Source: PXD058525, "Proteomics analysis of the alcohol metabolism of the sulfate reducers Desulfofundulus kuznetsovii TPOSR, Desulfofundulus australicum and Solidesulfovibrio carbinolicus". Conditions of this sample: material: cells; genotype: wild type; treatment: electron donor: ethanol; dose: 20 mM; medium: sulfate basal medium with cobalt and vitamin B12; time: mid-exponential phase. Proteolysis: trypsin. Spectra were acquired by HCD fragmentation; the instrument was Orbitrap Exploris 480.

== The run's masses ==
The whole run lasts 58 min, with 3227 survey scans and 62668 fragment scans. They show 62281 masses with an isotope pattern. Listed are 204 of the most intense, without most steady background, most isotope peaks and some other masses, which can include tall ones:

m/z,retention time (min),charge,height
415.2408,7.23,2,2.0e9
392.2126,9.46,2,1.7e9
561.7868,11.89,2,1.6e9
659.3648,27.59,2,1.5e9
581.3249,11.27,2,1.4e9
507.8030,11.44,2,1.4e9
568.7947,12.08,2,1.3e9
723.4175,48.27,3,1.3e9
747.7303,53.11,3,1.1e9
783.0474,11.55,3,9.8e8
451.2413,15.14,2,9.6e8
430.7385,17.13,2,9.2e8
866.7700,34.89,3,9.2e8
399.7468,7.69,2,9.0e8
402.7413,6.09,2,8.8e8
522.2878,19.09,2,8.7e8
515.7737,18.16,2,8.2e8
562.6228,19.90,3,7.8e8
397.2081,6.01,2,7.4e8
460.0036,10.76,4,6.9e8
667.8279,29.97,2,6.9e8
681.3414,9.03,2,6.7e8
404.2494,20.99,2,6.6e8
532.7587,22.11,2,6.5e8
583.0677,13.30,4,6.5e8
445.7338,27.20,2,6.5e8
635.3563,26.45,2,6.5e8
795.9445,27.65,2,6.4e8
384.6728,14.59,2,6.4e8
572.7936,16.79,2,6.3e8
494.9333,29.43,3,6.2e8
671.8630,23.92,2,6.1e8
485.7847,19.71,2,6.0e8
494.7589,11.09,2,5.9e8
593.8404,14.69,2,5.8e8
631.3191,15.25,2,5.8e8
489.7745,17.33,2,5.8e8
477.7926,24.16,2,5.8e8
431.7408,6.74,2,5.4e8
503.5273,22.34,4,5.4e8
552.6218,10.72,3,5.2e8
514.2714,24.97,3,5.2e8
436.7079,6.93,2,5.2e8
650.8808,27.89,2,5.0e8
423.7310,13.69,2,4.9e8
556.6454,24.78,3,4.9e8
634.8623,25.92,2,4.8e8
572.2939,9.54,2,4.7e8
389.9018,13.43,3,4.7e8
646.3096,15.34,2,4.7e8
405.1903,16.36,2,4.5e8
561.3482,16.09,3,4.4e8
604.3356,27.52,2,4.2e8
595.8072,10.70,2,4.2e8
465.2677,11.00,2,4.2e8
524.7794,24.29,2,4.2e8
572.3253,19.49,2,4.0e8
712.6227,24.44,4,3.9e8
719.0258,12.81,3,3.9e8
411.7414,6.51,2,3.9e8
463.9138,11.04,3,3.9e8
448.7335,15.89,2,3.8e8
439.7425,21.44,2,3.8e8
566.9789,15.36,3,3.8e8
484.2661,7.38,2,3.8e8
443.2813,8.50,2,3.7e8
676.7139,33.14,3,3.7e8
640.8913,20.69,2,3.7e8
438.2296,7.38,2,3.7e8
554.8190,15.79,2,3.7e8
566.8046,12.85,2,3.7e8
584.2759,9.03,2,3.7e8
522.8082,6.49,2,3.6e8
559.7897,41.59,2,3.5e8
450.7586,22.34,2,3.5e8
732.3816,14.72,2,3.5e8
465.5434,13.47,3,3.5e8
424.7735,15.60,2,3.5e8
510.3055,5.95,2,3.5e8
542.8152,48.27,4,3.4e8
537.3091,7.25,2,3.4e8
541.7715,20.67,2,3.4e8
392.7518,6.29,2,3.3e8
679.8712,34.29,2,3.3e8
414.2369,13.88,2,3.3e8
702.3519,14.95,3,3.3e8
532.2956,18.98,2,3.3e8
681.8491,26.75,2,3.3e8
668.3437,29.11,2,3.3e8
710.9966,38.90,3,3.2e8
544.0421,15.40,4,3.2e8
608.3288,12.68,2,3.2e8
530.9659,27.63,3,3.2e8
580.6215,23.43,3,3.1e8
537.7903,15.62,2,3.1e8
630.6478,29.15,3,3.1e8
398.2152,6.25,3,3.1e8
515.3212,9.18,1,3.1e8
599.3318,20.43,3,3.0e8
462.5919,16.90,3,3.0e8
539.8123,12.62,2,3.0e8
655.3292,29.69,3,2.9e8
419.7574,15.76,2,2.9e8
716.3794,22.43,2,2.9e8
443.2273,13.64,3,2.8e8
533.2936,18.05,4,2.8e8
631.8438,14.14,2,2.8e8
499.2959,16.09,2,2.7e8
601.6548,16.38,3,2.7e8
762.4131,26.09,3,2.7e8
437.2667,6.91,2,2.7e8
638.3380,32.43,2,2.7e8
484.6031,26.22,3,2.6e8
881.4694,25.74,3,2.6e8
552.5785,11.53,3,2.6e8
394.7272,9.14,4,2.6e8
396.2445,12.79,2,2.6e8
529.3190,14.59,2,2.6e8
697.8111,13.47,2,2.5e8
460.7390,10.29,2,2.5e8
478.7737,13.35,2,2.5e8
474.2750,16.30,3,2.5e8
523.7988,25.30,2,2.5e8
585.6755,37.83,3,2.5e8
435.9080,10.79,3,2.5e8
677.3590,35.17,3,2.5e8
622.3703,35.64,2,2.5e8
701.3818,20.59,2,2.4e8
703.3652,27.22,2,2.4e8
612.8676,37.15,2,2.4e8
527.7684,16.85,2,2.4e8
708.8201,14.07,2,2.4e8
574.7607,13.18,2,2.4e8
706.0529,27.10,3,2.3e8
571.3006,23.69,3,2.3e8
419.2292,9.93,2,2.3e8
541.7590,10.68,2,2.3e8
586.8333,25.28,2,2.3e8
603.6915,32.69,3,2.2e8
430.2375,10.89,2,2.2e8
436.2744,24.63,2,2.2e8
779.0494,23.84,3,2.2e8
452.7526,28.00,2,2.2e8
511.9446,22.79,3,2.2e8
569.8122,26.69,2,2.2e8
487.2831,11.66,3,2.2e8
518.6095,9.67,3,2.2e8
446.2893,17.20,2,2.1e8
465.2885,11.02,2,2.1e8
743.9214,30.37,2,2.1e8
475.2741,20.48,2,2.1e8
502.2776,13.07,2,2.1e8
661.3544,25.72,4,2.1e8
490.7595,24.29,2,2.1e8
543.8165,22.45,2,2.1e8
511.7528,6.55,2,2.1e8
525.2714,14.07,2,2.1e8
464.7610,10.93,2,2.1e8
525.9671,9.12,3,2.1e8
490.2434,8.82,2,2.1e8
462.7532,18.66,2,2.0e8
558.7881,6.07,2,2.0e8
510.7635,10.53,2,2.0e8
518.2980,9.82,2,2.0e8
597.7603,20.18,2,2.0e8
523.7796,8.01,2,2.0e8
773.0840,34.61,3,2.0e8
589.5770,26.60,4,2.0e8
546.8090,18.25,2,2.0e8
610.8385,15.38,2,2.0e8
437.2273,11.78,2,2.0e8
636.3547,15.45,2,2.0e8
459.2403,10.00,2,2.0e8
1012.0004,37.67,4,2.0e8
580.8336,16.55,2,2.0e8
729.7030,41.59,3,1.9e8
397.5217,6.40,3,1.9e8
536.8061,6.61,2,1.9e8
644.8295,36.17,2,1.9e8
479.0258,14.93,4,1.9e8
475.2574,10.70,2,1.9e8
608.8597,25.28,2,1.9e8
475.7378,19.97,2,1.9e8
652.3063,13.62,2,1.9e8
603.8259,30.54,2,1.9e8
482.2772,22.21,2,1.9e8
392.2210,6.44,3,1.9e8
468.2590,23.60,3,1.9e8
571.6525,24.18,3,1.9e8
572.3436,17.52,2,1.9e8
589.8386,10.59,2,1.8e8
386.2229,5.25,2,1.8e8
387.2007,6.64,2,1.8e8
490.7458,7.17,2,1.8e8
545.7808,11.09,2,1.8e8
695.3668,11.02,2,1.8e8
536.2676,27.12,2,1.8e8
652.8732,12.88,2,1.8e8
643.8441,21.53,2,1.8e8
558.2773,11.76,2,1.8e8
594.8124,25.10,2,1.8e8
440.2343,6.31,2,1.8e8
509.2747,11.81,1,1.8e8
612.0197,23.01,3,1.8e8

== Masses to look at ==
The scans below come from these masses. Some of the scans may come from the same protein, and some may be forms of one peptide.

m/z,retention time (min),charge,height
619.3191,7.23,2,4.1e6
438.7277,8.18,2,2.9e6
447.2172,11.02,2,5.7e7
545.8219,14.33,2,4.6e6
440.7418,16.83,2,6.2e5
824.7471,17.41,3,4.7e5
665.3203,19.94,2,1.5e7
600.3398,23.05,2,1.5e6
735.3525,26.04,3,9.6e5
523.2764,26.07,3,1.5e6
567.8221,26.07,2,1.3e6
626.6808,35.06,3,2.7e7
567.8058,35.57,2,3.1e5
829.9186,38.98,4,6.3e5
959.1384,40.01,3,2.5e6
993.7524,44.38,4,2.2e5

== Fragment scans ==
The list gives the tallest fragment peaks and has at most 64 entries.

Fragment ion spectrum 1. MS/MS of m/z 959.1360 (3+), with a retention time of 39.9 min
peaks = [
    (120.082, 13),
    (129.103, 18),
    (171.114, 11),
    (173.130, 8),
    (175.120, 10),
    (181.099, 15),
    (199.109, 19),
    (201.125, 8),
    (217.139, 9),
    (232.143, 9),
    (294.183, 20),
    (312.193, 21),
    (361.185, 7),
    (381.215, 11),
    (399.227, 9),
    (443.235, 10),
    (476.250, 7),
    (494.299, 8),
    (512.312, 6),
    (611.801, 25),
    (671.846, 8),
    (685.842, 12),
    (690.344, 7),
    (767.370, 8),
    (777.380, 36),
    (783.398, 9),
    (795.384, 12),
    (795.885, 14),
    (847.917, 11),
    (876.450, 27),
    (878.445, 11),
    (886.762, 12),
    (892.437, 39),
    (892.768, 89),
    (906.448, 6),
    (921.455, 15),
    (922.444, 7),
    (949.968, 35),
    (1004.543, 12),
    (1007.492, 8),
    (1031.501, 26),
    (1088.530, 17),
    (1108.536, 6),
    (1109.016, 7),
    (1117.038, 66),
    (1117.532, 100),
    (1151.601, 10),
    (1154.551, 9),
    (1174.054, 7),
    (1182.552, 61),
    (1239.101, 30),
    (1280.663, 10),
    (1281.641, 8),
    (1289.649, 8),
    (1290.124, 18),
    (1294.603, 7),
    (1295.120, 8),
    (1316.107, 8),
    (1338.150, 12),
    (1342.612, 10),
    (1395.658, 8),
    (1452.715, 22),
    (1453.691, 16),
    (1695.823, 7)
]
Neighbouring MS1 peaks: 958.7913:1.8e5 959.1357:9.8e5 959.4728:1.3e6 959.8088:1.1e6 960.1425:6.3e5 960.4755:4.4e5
Peaks accounted for: [(120.082, "imm(F)"), (171.114, "int. IG"), (173.130, "a2"), (175.120, "y1"), (181.099, "y3 2+"), (199.109, "int. PT"), (201.125, "b2"), (232.143, "y2"), (294.183, "int. PTL-H2O"), (312.193, "int. PTL"), (361.185, "y3"), (381.215, "b4-H2O"), (399.227, "b4"), (443.235, "int. PTLM"), (494.299, "b5-H2O"), (512.312, "b5"), (690.344, "y6"), (777.380, "y7"), (783.398, "y14 2+"), (847.917, "y15 2+"), (876.450, "y8"), (892.437, "y24 3+"), (892.768, "y24 3+ isotope"), (921.455, "y16 2+"), (949.968, "y17 2+"), (1004.543, "y9"), (1031.501, "y18 2+"), (1088.530, "y19 2+"), (1117.038, "y20 2+"), (1117.532, "y20 2+ isotope"), (1151.601, "y10"), (1174.054, "y21-NH3 2+"), (1182.552, "y21 2+"), (1239.101, "y22 2+"), (1280.663, "y11"), (1338.150, "y24 2+"), (1452.715, "y13")]
Sequence: LSPTLMGNYGFEIGDEFKVSSLEEGR
Assignment confidence: very high, 99%
Likely also present: MIIGRDHAGVGDFYGMFEAQEIFDR (3+), giving y7 878.445, y8 1007.492, y9 1154.551, y11 1342.612

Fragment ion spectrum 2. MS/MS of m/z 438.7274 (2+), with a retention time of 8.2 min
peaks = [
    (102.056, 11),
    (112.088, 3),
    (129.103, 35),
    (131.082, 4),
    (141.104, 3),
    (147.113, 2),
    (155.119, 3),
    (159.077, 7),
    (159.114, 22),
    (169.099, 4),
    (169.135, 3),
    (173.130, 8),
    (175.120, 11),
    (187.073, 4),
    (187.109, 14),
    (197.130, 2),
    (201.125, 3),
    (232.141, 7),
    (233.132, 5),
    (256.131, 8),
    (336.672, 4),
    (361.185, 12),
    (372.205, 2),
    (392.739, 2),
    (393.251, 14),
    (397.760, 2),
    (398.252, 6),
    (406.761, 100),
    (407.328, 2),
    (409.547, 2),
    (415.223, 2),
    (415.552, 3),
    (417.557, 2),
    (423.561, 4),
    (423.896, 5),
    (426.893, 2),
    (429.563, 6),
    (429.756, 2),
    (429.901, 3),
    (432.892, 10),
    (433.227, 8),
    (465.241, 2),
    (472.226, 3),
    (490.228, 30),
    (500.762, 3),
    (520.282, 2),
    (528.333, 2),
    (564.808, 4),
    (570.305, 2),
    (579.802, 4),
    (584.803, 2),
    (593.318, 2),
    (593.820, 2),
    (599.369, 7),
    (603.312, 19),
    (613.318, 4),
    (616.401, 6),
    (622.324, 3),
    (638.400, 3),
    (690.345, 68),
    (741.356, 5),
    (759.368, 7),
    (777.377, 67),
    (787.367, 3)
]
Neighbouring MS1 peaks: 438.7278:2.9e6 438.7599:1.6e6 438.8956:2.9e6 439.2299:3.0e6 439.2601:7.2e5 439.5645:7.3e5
Against scan 1, this peptide measures about 1998.95 Da lighter. Shared peaks include that scan's y1, y2, y3, y6 and y7.
Peaks accounted for: [(102.056, "imm(E)"), (112.088, "imm(R-NH3)"), (159.077, "int. EG-CO"), (159.114, "a2"), (169.099, "b2-H2O"), (173.130, "int. SL-CO"), (175.120, "y1"), (187.073, "int. EG"), (187.109, "b2"), (201.125, "int. SL"), (232.141, "y2"), (256.131, "b3-H2O"), (336.672, "y6-H2O 2+"), (361.185, "y3"), (490.228, "y4"), (603.312, "y5"), (690.345, "y6"), (759.368, "y7-H2O"), (777.377, "y7")]
Sequence: VSSLEEGR
Assignment confidence: very high, 99%

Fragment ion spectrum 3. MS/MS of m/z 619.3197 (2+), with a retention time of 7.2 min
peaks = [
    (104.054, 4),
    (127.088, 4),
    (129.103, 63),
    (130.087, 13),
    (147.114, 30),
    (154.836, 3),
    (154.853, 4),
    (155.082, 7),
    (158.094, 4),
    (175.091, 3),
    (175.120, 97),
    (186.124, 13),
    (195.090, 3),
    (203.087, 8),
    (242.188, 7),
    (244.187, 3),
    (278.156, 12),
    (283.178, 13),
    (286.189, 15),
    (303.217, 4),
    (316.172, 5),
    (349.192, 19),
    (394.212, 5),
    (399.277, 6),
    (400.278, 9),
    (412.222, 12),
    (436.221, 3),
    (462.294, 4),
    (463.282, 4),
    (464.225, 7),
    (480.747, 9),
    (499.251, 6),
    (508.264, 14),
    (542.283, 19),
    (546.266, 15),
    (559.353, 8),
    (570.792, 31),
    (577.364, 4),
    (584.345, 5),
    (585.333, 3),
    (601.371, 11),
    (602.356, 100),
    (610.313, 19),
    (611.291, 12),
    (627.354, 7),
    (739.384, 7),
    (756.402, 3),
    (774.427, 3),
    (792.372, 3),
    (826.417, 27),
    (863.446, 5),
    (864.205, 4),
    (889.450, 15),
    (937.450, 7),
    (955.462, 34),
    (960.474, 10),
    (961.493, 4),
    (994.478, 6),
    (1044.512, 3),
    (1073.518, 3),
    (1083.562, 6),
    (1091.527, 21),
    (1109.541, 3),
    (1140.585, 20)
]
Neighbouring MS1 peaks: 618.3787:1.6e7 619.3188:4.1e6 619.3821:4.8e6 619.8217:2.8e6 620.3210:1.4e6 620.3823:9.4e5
Peaks accounted for: [(104.054, "imm(M)"), (127.088, "a2"), (129.103, "y1-H2O"), (130.087, "y1-NH3"), (147.114, "y1"), (155.082, "b2"), (175.091, "int. AM-CO"), (186.124, "int. GK"), (203.087, "int. AM"), (278.156, "y2"), (283.178, "b3"), (349.192, "y3"), (394.212, "b4-H2O"), (412.222, "b4"), (436.221, "b8-H2O 2+"), (464.225, "y4"), (480.747, "b9 2+"), (499.251, "b5"), (542.283, "y9 2+"), (546.266, "b10 2+"), (570.792, "y10 2+"), (610.313, "precursor-H2O 2+"), (611.291, "y5"), (627.354, "b6"), (739.384, "y6"), (756.402, "b7-H2O"), (774.427, "b7"), (826.417, "y7"), (889.450, "b8"), (937.450, "y8-H2O"), (955.462, "y8"), (960.474, "b9"), (1073.518, "b10-H2O"), (1083.562, "y9"), (1091.527, "b10"), (1140.585, "y10")]
Sequence: PGKESKFDAMK
Assignment confidence: very high, 99%

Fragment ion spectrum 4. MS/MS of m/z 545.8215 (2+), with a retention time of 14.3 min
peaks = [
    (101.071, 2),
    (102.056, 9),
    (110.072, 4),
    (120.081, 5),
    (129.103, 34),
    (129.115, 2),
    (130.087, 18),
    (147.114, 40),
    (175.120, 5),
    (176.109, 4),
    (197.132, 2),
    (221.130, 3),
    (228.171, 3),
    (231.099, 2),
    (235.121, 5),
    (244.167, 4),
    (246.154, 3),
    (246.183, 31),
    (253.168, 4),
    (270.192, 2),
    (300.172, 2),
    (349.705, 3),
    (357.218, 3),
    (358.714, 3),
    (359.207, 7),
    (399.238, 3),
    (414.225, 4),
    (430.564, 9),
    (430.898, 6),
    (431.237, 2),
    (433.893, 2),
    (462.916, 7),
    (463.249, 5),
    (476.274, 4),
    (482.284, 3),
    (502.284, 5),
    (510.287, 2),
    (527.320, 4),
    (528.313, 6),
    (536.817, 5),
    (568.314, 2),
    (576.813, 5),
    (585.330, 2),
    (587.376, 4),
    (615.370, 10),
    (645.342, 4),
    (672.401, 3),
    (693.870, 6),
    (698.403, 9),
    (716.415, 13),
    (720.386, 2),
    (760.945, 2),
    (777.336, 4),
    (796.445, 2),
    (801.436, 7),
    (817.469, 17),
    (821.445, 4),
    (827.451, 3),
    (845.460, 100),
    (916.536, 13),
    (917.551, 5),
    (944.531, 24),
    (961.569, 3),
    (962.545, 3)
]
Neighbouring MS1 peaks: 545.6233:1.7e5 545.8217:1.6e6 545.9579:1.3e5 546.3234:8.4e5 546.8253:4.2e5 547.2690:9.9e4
Peaks accounted for: [(102.056, "imm(E)"), (129.103, "y1-H2O"), (129.115, "imm(R)"), (130.087, "y1-NH3"), (147.114, "y1"), (228.171, "y2-H2O"), (231.099, "int. TE"), (246.183, "y2"), (253.168, "b2-NH3"), (270.192, "b2"), (349.705, "b6-H2O 2+"), (357.218, "y3-H2O"), (358.714, "b6 2+"), (414.225, "b7-H2O 2+"), (476.274, "y4"), (502.284, "b4"), (536.817, "precursor-H2O 2+"), (587.376, "a5"), (615.370, "b5"), (698.403, "b6-H2O"), (716.415, "b6"), (817.469, "a7"), (821.445, "y7"), (827.451, "b7-H2O"), (845.460, "b7"), (916.536, "a8"), (944.531, "b8")]
Sequence: LRTMITEVK
Assignment confidence: very high, 99%

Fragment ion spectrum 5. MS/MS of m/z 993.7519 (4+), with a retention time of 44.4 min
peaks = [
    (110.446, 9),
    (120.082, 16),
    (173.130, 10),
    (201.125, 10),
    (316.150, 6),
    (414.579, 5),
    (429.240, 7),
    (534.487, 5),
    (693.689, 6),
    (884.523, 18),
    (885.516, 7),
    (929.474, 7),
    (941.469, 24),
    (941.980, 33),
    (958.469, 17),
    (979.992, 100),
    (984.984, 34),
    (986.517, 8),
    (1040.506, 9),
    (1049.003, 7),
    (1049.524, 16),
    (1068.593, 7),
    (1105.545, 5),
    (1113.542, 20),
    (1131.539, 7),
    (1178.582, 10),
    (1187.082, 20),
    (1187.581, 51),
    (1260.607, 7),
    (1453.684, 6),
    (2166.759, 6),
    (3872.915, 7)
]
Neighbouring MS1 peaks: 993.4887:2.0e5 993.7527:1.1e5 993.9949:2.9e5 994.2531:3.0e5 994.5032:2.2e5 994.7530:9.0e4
Peaks accounted for: [(120.082, "imm(F)"), (173.130, "a2"), (201.125, "b2"), (316.150, "b3"), (429.240, "b4"), (884.523, "b8"), (929.474, "b17-H2O 2+"), (941.469, "y16 2+"), (984.984, "y17 2+"), (1040.506, "y18-NH3 2+"), (1049.003, "y18 2+"), (1068.593, "b10"), (1113.542, "y19 2+"), (1178.582, "y20-NH3 2+"), (1187.082, "y20 2+"), (1187.581, "y20 2+ isotope"), (1260.607, "y21 2+"), (1453.684, "y12-H2O")]
Sequence: TVDILKDVPSPDATFFEQSPITVDEFETYRDLAGR
Assignment confidence: high, 90%

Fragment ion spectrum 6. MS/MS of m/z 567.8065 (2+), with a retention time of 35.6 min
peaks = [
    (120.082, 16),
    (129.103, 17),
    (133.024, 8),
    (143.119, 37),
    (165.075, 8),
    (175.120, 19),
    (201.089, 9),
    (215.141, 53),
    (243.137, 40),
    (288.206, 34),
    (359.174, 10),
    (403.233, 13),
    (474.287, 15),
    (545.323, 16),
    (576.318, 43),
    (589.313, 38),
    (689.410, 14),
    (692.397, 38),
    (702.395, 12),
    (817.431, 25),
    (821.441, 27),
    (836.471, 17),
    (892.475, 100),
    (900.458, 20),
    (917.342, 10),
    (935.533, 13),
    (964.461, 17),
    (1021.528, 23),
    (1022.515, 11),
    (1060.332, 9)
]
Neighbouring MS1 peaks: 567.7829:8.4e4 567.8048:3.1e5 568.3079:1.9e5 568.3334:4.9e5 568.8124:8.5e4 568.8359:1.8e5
Peaks accounted for: [(120.082, "imm(F)"), (175.120, "y1"), (201.089, "int. EA"), (215.141, "a2"), (243.137, "b2"), (288.206, "y2"), (474.287, "y3"), (545.323, "y4"), (692.397, "y5"), (821.441, "y6"), (892.475, "y7"), (1021.528, "y8")]
Sequence: LEAEFAWLR
Assignment confidence: very high, 99%
Likely also present: GIM[Oxidation]DIWDLR (2+), giving y3 403.233, y4 589.313, y5 702.395, y6 817.431, y7 964.461

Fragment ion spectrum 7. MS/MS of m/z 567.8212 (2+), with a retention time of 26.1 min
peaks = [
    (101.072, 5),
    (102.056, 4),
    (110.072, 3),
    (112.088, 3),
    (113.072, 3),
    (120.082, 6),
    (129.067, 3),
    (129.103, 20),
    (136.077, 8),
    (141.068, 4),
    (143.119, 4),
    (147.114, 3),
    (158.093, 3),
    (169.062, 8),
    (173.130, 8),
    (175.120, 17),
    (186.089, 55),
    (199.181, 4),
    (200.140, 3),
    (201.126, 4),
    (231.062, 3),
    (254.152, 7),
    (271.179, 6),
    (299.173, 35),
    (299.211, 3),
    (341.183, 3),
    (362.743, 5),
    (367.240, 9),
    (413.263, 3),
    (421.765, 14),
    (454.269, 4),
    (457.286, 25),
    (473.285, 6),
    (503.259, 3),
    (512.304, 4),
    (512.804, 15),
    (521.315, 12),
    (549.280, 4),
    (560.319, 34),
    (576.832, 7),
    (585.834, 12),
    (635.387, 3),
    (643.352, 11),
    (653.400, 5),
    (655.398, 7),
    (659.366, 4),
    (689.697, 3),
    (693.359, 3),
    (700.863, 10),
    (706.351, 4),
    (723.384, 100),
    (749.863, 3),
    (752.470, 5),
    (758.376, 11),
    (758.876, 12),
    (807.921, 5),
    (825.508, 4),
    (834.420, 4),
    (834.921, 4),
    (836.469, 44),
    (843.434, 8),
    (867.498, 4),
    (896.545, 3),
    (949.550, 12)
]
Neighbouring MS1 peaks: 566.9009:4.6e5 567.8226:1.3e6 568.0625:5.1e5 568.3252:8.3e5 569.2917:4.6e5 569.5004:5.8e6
Peaks accounted for: [(112.088, "imm(R-NH3)"), (136.077, "imm(Y)"), (158.093, "a2"), (169.062, "b2-NH3"), (173.130, "int. SI-CO"), (175.120, "y1"), (186.089, "b2"), (201.126, "int. SI"), (271.179, "a3"), (299.173, "b3"), (473.285, "y4"), (560.319, "y5"), (706.351, "y6-NH3"), (723.384, "y6"), (836.469, "y7"), (949.550, "y8")]
Sequence: ANLLYSINAR
Assignment confidence: very high, 99%

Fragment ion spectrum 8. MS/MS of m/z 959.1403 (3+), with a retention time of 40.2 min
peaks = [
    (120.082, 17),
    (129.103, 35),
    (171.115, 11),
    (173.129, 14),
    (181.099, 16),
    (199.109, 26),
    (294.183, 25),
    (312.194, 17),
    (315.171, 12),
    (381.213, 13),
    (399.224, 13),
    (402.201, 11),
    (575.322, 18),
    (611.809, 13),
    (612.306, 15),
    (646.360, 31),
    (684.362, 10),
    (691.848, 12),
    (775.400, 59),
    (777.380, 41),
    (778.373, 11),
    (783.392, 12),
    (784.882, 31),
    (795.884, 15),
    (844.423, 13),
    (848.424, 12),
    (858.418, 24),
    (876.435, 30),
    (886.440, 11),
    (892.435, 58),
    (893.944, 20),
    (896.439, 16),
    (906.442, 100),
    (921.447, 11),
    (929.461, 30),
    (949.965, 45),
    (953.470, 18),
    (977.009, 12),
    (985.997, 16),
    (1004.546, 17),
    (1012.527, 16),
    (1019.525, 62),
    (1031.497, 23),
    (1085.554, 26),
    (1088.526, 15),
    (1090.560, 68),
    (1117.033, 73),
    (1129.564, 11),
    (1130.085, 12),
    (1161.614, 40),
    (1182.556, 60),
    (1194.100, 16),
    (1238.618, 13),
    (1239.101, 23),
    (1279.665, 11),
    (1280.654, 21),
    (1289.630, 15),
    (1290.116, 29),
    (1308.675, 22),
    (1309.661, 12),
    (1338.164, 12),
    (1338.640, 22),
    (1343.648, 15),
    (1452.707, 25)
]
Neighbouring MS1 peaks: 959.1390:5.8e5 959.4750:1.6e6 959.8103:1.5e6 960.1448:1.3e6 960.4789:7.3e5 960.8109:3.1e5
The same precursor as scan 1 and at about the same time. Recurring here: scan 1's y17 2+, y18 2+, y19 2+, y20 2+, y21 2+, y22 2+, y24 2+ and y24 3+.
Peaks accounted for: [(120.082, "imm(F)"), (173.129, "a2"), (181.099, "y3 2+"), (294.183, "int. PTL-H2O"), (312.194, "int. PTL"), (381.213, "b4-H2O"), (399.224, "b4"), (777.380, "y7"), (783.392, "y14 2+"), (876.435, "y8"), (892.435, "y24 3+"), (921.447, "y16 2+"), (949.965, "y17 2+"), (953.470, "precursor-NH3 3+"), (1004.546, "y9"), (1031.497, "y18 2+"), (1088.526, "y19 2+"), (1117.033, "y20 2+"), (1182.556, "y21 2+"), (1239.101, "y22 2+"), (1280.654, "y11"), (1289.630, "y23 2+"), (1338.164, "y24 2+"), (1452.707, "y13")]
Sequence: LSPTLMGNYGFEIGDEFKVSSLEEGR
Assignment confidence: very high, 99%

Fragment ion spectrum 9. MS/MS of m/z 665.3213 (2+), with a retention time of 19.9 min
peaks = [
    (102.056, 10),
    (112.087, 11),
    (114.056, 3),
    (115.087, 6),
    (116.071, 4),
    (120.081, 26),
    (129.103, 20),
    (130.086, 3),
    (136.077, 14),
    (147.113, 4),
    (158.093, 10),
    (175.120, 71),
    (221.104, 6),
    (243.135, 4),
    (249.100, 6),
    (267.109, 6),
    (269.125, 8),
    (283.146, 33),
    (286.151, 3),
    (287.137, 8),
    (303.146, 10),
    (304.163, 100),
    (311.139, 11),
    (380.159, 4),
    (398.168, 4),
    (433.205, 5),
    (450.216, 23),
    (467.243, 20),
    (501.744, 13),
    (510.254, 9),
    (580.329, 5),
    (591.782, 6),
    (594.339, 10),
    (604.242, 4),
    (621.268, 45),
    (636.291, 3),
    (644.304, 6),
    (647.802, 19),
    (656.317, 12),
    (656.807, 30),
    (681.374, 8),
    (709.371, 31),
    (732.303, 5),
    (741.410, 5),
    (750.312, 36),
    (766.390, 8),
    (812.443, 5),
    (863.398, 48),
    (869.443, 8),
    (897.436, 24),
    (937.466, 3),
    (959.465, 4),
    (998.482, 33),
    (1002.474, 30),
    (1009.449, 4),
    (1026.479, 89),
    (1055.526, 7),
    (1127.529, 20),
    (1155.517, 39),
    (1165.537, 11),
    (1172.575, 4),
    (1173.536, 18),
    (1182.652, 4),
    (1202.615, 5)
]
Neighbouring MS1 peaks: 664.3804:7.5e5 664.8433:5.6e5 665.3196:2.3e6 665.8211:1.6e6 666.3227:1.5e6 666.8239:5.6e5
Peaks accounted for: [(102.056, "imm(E)"), (112.087, "imm(R-NH3)"), (120.081, "imm(F)"), (136.077, "imm(Y)"), (158.093, "y1-NH3"), (175.120, "y1"), (243.135, "int. IE"), (283.146, "a2"), (286.151, "y2-H2O"), (287.137, "y2-NH3"), (304.163, "y2"), (311.139, "b2"), (433.205, "y3"), (450.216, "b3-NH3"), (467.243, "b3"), (501.744, "y8-NH3 2+"), (510.254, "y8 2+"), (580.329, "b4"), (591.782, "y9 2+"), (604.242, "y5-NH3"), (621.268, "y5"), (656.317, "precursor-H2O 2+"), (656.807, "precursor-NH3 2+"), (681.374, "a5"), (709.371, "b5"), (732.303, "y6-H2O"), (750.312, "y6"), (766.390, "b6"), (863.398, "y7"), (869.443, "a7"), (897.436, "b7"), (998.482, "a8"), (1002.474, "y8-NH3"), (1009.449, "b8-NH3"), (1026.479, "b8"), (1127.529, "a9"), (1155.517, "b9"), (1165.537, "y9-NH3")]
Sequence: FYRIEGMEER
Assignment confidence: very high, 99%
Likely also present: KFNEAFPPGPAR (2+), giving y6 594.339, y7 741.410, y8 812.443, y10 1055.526

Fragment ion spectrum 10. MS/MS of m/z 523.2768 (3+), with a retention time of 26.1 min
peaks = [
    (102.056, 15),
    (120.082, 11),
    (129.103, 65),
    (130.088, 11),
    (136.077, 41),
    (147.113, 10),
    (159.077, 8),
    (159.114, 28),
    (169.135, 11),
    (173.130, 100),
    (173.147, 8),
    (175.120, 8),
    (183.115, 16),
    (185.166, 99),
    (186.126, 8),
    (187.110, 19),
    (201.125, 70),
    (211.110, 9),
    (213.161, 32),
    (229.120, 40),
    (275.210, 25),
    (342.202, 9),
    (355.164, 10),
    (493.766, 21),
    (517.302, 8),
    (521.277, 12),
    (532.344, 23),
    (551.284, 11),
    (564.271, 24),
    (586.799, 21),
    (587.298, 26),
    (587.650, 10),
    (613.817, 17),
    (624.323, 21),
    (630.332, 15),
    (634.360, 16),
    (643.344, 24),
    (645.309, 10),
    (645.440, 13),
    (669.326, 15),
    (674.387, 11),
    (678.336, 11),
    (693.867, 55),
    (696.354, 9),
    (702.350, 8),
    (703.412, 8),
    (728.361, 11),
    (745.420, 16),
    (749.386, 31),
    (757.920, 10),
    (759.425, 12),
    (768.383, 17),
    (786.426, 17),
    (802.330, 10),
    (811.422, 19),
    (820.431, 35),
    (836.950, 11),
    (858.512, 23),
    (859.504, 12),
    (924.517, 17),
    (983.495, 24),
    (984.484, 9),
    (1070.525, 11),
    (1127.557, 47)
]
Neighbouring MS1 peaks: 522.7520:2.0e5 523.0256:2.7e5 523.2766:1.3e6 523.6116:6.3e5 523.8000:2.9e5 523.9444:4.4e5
Peaks accounted for: [(102.056, "imm(E)"), (129.103, "y1-H2O"), (130.088, "y1-NH3"), (136.077, "imm(Y)"), (147.113, "y1"), (185.166, "a2"), (187.110, "y3-NH3 2+"), (213.161, "b2"), (275.210, "y2"), (342.202, "b3"), (521.277, "y4"), (564.271, "y10 2+"), (613.817, "y11 2+"), (634.360, "y5"), (669.326, "y12-H2O 2+"), (678.336, "y12 2+"), (702.350, "b13-H2O 2+"), (749.386, "y6"), (820.431, "y7"), (983.495, "y8"), (1070.525, "y9"), (1127.557, "y10")]
Sequence: IVEVGSYADLMDKK
Assignment confidence: very high, 99%

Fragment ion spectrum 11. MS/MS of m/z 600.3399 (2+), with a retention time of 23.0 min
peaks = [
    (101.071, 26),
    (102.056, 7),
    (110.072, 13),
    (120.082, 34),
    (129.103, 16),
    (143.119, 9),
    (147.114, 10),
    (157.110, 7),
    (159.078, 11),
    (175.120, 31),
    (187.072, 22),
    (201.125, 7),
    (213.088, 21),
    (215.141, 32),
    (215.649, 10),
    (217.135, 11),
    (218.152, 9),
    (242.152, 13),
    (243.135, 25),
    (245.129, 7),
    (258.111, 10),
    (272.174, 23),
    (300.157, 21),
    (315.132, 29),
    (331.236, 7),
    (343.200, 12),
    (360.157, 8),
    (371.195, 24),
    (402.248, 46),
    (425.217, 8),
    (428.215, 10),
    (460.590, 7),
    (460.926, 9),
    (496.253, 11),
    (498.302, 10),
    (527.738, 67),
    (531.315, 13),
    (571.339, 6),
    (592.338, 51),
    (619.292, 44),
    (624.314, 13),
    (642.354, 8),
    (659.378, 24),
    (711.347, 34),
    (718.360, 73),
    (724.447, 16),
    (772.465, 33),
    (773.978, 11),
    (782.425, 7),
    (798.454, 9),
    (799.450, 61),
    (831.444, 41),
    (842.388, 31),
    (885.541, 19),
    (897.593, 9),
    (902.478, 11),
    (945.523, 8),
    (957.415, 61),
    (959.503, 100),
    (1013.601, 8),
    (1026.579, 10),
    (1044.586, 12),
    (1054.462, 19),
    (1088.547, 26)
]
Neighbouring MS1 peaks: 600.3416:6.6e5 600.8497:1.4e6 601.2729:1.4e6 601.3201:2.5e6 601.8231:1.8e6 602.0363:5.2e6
Peaks accounted for: [(101.071, "imm(Q)"), (102.056, "imm(E)"), (129.103, "y1-H2O"), (147.114, "y1"), (159.078, "a2"), (187.072, "b2"), (201.125, "y2-NH3"), (218.152, "y2"), (315.132, "b3"), (331.236, "y3"), (428.215, "b4"), (498.302, "y9-H2O 2+"), (531.315, "y5"), (642.354, "y6-NH3"), (659.378, "y6"), (772.465, "y7"), (885.541, "y8"), (1013.601, "y9")]
Sequence: GEQLIQAELAK
Assignment confidence: very high, 99%
Likely also present: FPDMSQAYSR (2+), giving y1 175.120, b2 245.129, b3 360.157, y3 425.217, y4 496.253, y5 624.314, y6 711.347, y7 842.388, y8 957.415, y9 1054.462

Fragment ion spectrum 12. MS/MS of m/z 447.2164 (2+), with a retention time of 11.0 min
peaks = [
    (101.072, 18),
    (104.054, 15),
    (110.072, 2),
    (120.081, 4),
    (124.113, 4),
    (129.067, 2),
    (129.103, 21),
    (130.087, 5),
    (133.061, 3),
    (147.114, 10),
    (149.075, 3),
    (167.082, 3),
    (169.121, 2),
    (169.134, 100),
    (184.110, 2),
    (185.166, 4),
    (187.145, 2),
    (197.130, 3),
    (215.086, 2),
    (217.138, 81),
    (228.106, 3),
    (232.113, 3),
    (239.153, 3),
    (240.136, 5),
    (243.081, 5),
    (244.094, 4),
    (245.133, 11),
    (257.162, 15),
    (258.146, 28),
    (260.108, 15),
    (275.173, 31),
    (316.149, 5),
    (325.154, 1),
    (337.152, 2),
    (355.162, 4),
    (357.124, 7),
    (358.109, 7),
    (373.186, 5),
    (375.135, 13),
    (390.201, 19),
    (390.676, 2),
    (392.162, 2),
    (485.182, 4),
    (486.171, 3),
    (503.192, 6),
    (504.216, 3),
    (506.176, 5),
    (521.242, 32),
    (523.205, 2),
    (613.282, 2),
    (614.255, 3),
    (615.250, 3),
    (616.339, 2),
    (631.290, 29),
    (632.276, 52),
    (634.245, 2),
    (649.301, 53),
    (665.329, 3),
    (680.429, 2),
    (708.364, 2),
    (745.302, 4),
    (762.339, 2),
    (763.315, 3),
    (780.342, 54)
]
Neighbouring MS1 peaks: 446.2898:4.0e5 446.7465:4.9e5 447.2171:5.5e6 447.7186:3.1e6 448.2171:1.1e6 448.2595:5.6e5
Peaks accounted for: [(101.072, "imm(Q)"), (104.054, "imm(M)"), (129.103, "y1-H2O"), (130.087, "y1-NH3"), (147.114, "y1"), (217.138, "a2"), (232.113, "int. MQ-CO"), (244.094, "int. DQ"), (245.133, "b2"), (257.162, "y2-H2O"), (258.146, "y2-NH3"), (260.108, "int. MQ"), (275.173, "y2"), (316.149, "y5-H2O 2+"), (325.154, "y5 2+"), (375.135, "int. QMD"), (390.201, "y3"), (390.676, "y6 2+"), (503.192, "int. QMDQ"), (504.216, "y4-NH3"), (506.176, "int. MQMD"), (521.242, "y4"), (631.290, "y5-H2O"), (632.276, "y5-NH3"), (649.301, "y5"), (762.339, "y6-H2O"), (763.315, "y6-NH3"), (780.342, "y6")]
Sequence: LMQMDQK
Assignment confidence: very high, 99%

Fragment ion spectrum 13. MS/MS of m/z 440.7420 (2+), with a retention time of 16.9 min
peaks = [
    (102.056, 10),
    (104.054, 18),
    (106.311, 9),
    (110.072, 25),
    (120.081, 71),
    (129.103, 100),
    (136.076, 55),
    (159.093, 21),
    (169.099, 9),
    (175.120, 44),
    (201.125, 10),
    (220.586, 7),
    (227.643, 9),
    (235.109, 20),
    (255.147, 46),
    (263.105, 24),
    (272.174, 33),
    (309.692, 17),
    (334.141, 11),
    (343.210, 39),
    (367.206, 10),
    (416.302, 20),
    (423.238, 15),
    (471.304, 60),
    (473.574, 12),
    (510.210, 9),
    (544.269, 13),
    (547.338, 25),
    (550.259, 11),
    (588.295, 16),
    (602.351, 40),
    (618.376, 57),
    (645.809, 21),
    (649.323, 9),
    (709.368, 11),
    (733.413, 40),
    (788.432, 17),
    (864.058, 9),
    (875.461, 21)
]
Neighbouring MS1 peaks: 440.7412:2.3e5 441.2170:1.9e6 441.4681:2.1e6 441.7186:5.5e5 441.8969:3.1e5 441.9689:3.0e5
Peaks accounted for: [(104.054, "imm(M)"), (120.081, "imm(F)"), (175.120, "y1"), (235.109, "a2"), (263.105, "b2"), (309.692, "y5 2+"), (334.141, "b3"), (367.206, "y6 2+"), (416.302, "y3"), (547.338, "y4"), (618.376, "y5"), (733.413, "y6")]
Sequence: FDAMKLR
Assignment confidence: very high, 99%
Likely also present: LDDKDHYSWMKAPR (4+), giving y2 272.174, y3 343.210, y4 471.304, y5 602.351, y6 788.432, y7 875.461

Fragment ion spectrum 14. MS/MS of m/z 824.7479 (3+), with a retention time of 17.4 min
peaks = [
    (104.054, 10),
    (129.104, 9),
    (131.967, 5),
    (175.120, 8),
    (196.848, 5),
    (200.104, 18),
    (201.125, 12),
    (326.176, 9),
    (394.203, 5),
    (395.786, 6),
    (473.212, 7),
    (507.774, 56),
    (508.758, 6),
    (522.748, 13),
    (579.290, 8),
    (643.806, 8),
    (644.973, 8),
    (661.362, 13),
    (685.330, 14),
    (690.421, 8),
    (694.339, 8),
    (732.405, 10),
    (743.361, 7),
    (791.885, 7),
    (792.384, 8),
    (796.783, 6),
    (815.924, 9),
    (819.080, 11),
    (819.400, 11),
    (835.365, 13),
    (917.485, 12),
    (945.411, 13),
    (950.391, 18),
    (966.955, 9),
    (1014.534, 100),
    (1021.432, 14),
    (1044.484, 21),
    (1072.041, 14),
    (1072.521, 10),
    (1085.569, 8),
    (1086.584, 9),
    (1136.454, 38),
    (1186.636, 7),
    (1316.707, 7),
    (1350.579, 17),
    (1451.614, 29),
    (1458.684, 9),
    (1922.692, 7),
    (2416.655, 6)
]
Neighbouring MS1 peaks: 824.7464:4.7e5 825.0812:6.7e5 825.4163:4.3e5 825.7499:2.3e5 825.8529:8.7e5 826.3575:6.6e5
Peaks accounted for: [(104.054, "imm(M)"), (175.120, "y1"), (200.104, "int. AQ"), (473.212, "b9 2+"), (507.774, "y10 2+"), (522.748, "b10 2+"), (579.290, "b11 2+"), (643.806, "b12 2+"), (661.362, "y6"), (685.330, "b13-H2O 2+"), (694.339, "b13 2+"), (732.405, "y7"), (819.080, "precursor-NH3 3+"), (917.485, "y9"), (945.411, "b9"), (1014.534, "y10"), (1044.484, "b10"), (1085.569, "y11"), (1186.636, "y12"), (1458.684, "b14")]
Sequence: MNDGAKAQEVLETAPGQAAGEKTR
Assignment confidence: high, 90%

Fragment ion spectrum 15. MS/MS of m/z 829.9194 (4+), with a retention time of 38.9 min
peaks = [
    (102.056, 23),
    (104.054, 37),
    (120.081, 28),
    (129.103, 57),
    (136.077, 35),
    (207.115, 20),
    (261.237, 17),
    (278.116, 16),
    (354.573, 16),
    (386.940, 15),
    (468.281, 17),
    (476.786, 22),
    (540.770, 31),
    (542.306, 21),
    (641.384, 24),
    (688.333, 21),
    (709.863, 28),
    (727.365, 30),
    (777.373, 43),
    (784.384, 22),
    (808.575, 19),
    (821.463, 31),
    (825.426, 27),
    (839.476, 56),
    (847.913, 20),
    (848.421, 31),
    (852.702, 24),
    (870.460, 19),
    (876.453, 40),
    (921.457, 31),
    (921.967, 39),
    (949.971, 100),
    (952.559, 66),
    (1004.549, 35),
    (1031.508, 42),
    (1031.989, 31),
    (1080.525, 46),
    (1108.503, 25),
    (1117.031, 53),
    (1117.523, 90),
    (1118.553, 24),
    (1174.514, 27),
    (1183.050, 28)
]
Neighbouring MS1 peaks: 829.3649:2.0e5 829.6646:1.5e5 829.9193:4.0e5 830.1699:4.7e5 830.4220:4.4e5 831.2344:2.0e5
Peaks accounted for: [(102.056, "imm(E)"), (104.054, "imm(M)"), (120.081, "imm(F)"), (136.077, "imm(Y)"), (278.116, "int. NY"), (468.281, "b9-NH3 2+"), (476.786, "b9 2+"), (542.306, "b10 2+"), (641.384, "b6"), (777.373, "y7"), (821.463, "b8-H2O"), (825.426, "precursor-NH3 4+"), (839.476, "b8"), (847.913, "y15 2+"), (848.421, "y15 2+ isotope"), (876.453, "y8"), (921.457, "y16 2+"), (949.971, "y17 2+"), (952.559, "b9"), (1004.549, "y9"), (1031.508, "y18 2+"), (1108.503, "y20-NH3 2+"), (1117.031, "y20 2+"), (1117.523, "y20 2+ isotope")]
Sequence: NGLRLSPTLMGNYGFEIGDEFKVSSLEEGR via the M+1 peak
Assignment confidence: low, 60%
Other contenders: NGLRLSPTLMGN[Deamidated]YGFEIGDEFKVSSLEEGR - very low, 25%
Either deamidation, or the instrument picked a heavier isotope.

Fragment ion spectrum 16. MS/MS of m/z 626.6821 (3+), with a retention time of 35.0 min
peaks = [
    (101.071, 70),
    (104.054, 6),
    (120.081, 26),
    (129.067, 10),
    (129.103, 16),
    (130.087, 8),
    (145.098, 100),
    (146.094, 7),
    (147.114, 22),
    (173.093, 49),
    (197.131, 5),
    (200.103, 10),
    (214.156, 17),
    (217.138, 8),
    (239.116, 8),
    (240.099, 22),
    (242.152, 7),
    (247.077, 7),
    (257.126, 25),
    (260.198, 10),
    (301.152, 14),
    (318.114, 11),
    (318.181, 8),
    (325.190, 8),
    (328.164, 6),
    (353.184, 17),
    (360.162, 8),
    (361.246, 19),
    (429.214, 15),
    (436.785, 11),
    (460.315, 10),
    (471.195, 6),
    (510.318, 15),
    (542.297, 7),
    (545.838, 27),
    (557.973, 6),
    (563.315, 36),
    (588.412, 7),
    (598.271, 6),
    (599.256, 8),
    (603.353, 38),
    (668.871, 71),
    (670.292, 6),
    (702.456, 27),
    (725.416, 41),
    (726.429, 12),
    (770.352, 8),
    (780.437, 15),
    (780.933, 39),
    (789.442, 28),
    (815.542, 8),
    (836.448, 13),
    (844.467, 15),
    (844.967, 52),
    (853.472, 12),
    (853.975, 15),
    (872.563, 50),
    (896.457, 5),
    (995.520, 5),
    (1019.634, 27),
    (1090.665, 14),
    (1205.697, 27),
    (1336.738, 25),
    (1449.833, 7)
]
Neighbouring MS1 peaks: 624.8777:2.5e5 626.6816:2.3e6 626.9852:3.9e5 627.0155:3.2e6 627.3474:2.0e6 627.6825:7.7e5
Peaks accounted for: [(101.071, "imm(Q)"), (104.054, "imm(M)"), (120.081, "imm(F)"), (129.103, "y1-H2O"), (130.087, "y1-NH3"), (145.098, "a2"), (147.114, "y1"), (173.093, "b2"), (200.103, "int. AQ"), (214.156, "int. QI-CO"), (242.152, "int. QI"), (247.077, "int. MD"), (257.126, "int. QQ"), (260.198, "y2"), (301.152, "b3"), (318.114, "int. MDA"), (318.181, "int. FGI"), (328.164, "int. AQQ"), (360.162, "int. IMD"), (361.246, "y3"), (429.214, "b4"), (436.785, "y8 2+"), (460.315, "y4"), (510.318, "y9 2+"), (542.297, "b5"), (545.838, "y10 2+"), (588.412, "y5"), (603.353, "y11 2+"), (668.871, "y12 2+"), (702.456, "y6"), (725.416, "y13 2+"), (770.352, "b7-H2O"), (780.437, "y14-H2O 2+"), (780.933, "y14-NH3 2+"), (789.442, "y14 2+"), (815.542, "y7"), (844.467, "y15-H2O 2+"), (844.967, "y15-NH3 2+"), (853.472, "y15 2+"), (853.975, "y15 2+ isotope"), (872.563, "y8"), (1019.634, "y9"), (1090.665, "y10"), (1205.697, "y11"), (1336.738, "y12"), (1449.833, "y13")]
Sequence: TAQQIMDAFGINKVTLK
Assignment confidence: very high, 99%

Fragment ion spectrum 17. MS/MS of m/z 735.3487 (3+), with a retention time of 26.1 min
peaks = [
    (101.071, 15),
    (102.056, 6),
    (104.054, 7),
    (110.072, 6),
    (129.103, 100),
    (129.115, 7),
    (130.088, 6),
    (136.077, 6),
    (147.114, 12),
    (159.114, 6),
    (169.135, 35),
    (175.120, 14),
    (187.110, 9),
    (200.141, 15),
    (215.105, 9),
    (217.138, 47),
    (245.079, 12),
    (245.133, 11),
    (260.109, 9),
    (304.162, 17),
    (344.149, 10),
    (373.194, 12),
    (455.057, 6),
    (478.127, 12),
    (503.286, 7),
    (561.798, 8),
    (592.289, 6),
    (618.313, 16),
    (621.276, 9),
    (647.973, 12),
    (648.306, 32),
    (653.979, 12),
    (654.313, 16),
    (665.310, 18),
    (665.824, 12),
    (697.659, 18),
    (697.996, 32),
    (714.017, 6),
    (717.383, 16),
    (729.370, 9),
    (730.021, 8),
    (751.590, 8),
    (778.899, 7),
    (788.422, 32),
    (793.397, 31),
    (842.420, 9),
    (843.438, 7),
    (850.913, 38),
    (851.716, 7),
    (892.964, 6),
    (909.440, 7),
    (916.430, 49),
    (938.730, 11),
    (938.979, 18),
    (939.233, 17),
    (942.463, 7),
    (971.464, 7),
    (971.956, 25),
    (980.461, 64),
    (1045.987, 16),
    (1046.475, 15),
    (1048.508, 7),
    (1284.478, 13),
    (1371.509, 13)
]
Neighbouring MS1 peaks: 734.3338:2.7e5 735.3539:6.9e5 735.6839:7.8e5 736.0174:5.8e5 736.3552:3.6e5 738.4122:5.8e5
Against scan 9, the neutral mass is about 874.40 Da heavier. Shared peaks include that scan's y1, y2 and y5.
Peaks accounted for: [(101.071, "imm(Q)"), (102.056, "imm(E)"), (104.054, "imm(M)"), (129.115, "imm(R)"), (136.077, "imm(Y)"), (175.120, "y1"), (217.138, "a2"), (245.133, "b2"), (304.162, "y2"), (373.194, "b3"), (621.276, "y5"), (653.979, "y15 3+"), (654.313, "y15 3+ isotope"), (665.310, "y10 2+"), (697.659, "y16 3+"), (697.996, "y16 3+ isotope"), (729.370, "y11 2+"), (793.397, "y12 2+"), (850.913, "y13 2+"), (916.430, "y14 2+"), (971.464, "y15-H2O 2+"), (971.956, "y15-NH3 2+"), (980.461, "y15 2+"), (1045.987, "y16 2+")]
Sequence: LMQMDQKFYRIEGMEER
Assignment confidence: high, 90%

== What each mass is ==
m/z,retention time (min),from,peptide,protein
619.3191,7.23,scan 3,PGKESKFDAMK,Transcriptional regulator (A0A4P6HPC4)
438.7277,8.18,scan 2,VSSLEEGR,Transcriptional regulator (A0A4P6HPC4)
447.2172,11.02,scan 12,LMQMDQK,Transcriptional regulator (A0A4P6HPC4)
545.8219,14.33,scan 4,LRTMITEVK,Transcriptional regulator (A0A4P6HPC4)
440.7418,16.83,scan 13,FDAMKLR,Transcriptional regulator (A0A4P6HPC4)
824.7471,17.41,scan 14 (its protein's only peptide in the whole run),MNDGAKAQEVLETAPGQAAGEKTR,Sulfate transporter (A0A4P6HLA1) (rests on one peptide)
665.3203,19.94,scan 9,FYRIEGMEER,Transcriptional regulator (A0A4P6HPC4)
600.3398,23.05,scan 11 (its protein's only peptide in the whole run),GEQLIQAELAK,Anion transporter (A0A4P6HQ96) (rests on one peptide)
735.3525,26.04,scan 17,LMQMDQKFYRIEGMEER,Transcriptional regulator (A0A4P6HPC4)
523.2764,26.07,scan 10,IVEVGSYADLMDKK,ABC transporter ATP-binding protein (A0A4V0YQD3)
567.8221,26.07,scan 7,ANLLYSINAR,ABC transporter ATP-binding protein (A0A4V0YQD3)
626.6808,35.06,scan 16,TAQQIMDAFGINKVTLK,Transcriptional regulator (A0A4P6HPC4)
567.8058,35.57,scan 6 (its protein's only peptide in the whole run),LEAEFAWLR,Glycosyltransferase family 2 protein (A0A4P6HLY8) (rests on one peptide)
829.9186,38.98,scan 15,NGLRLSPTLMGNYGFEIGDEFKVSSLEEGR via the M+1 peak (uncertain),Transcriptional regulator (A0A4P6HPC4)
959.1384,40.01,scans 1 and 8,LSPTLMGNYGFEIGDEFKVSSLEEGR,Transcriptional regulator (A0A4P6HPC4)
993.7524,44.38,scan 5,TVDILKDVPSPDATFFEQSPITVDEFETYRDLAGR,ABC transporter ATP-binding protein (A0A4V0YQD3)

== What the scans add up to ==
- Scans 1, 2, 3, 4, 8, 9, 12, 13, 15, 16 and 17: 10 peptides of Transcriptional regulator (C3Y92_15755, A0A4P6HPC4, Solidesulfovibrio carbinolicus). These scans cover residues 2-38, 44-60 and 71-100 of its 106 residues.
- Scans 5, 7 and 10: 3 peptides of ABC transporter ATP-binding protein (C3Y92_01065, A0A4V0YQD3, Solidesulfovibrio carbinolicus). These scans cover residues 438-447, 581-615 and 819-832 of its 846 residues.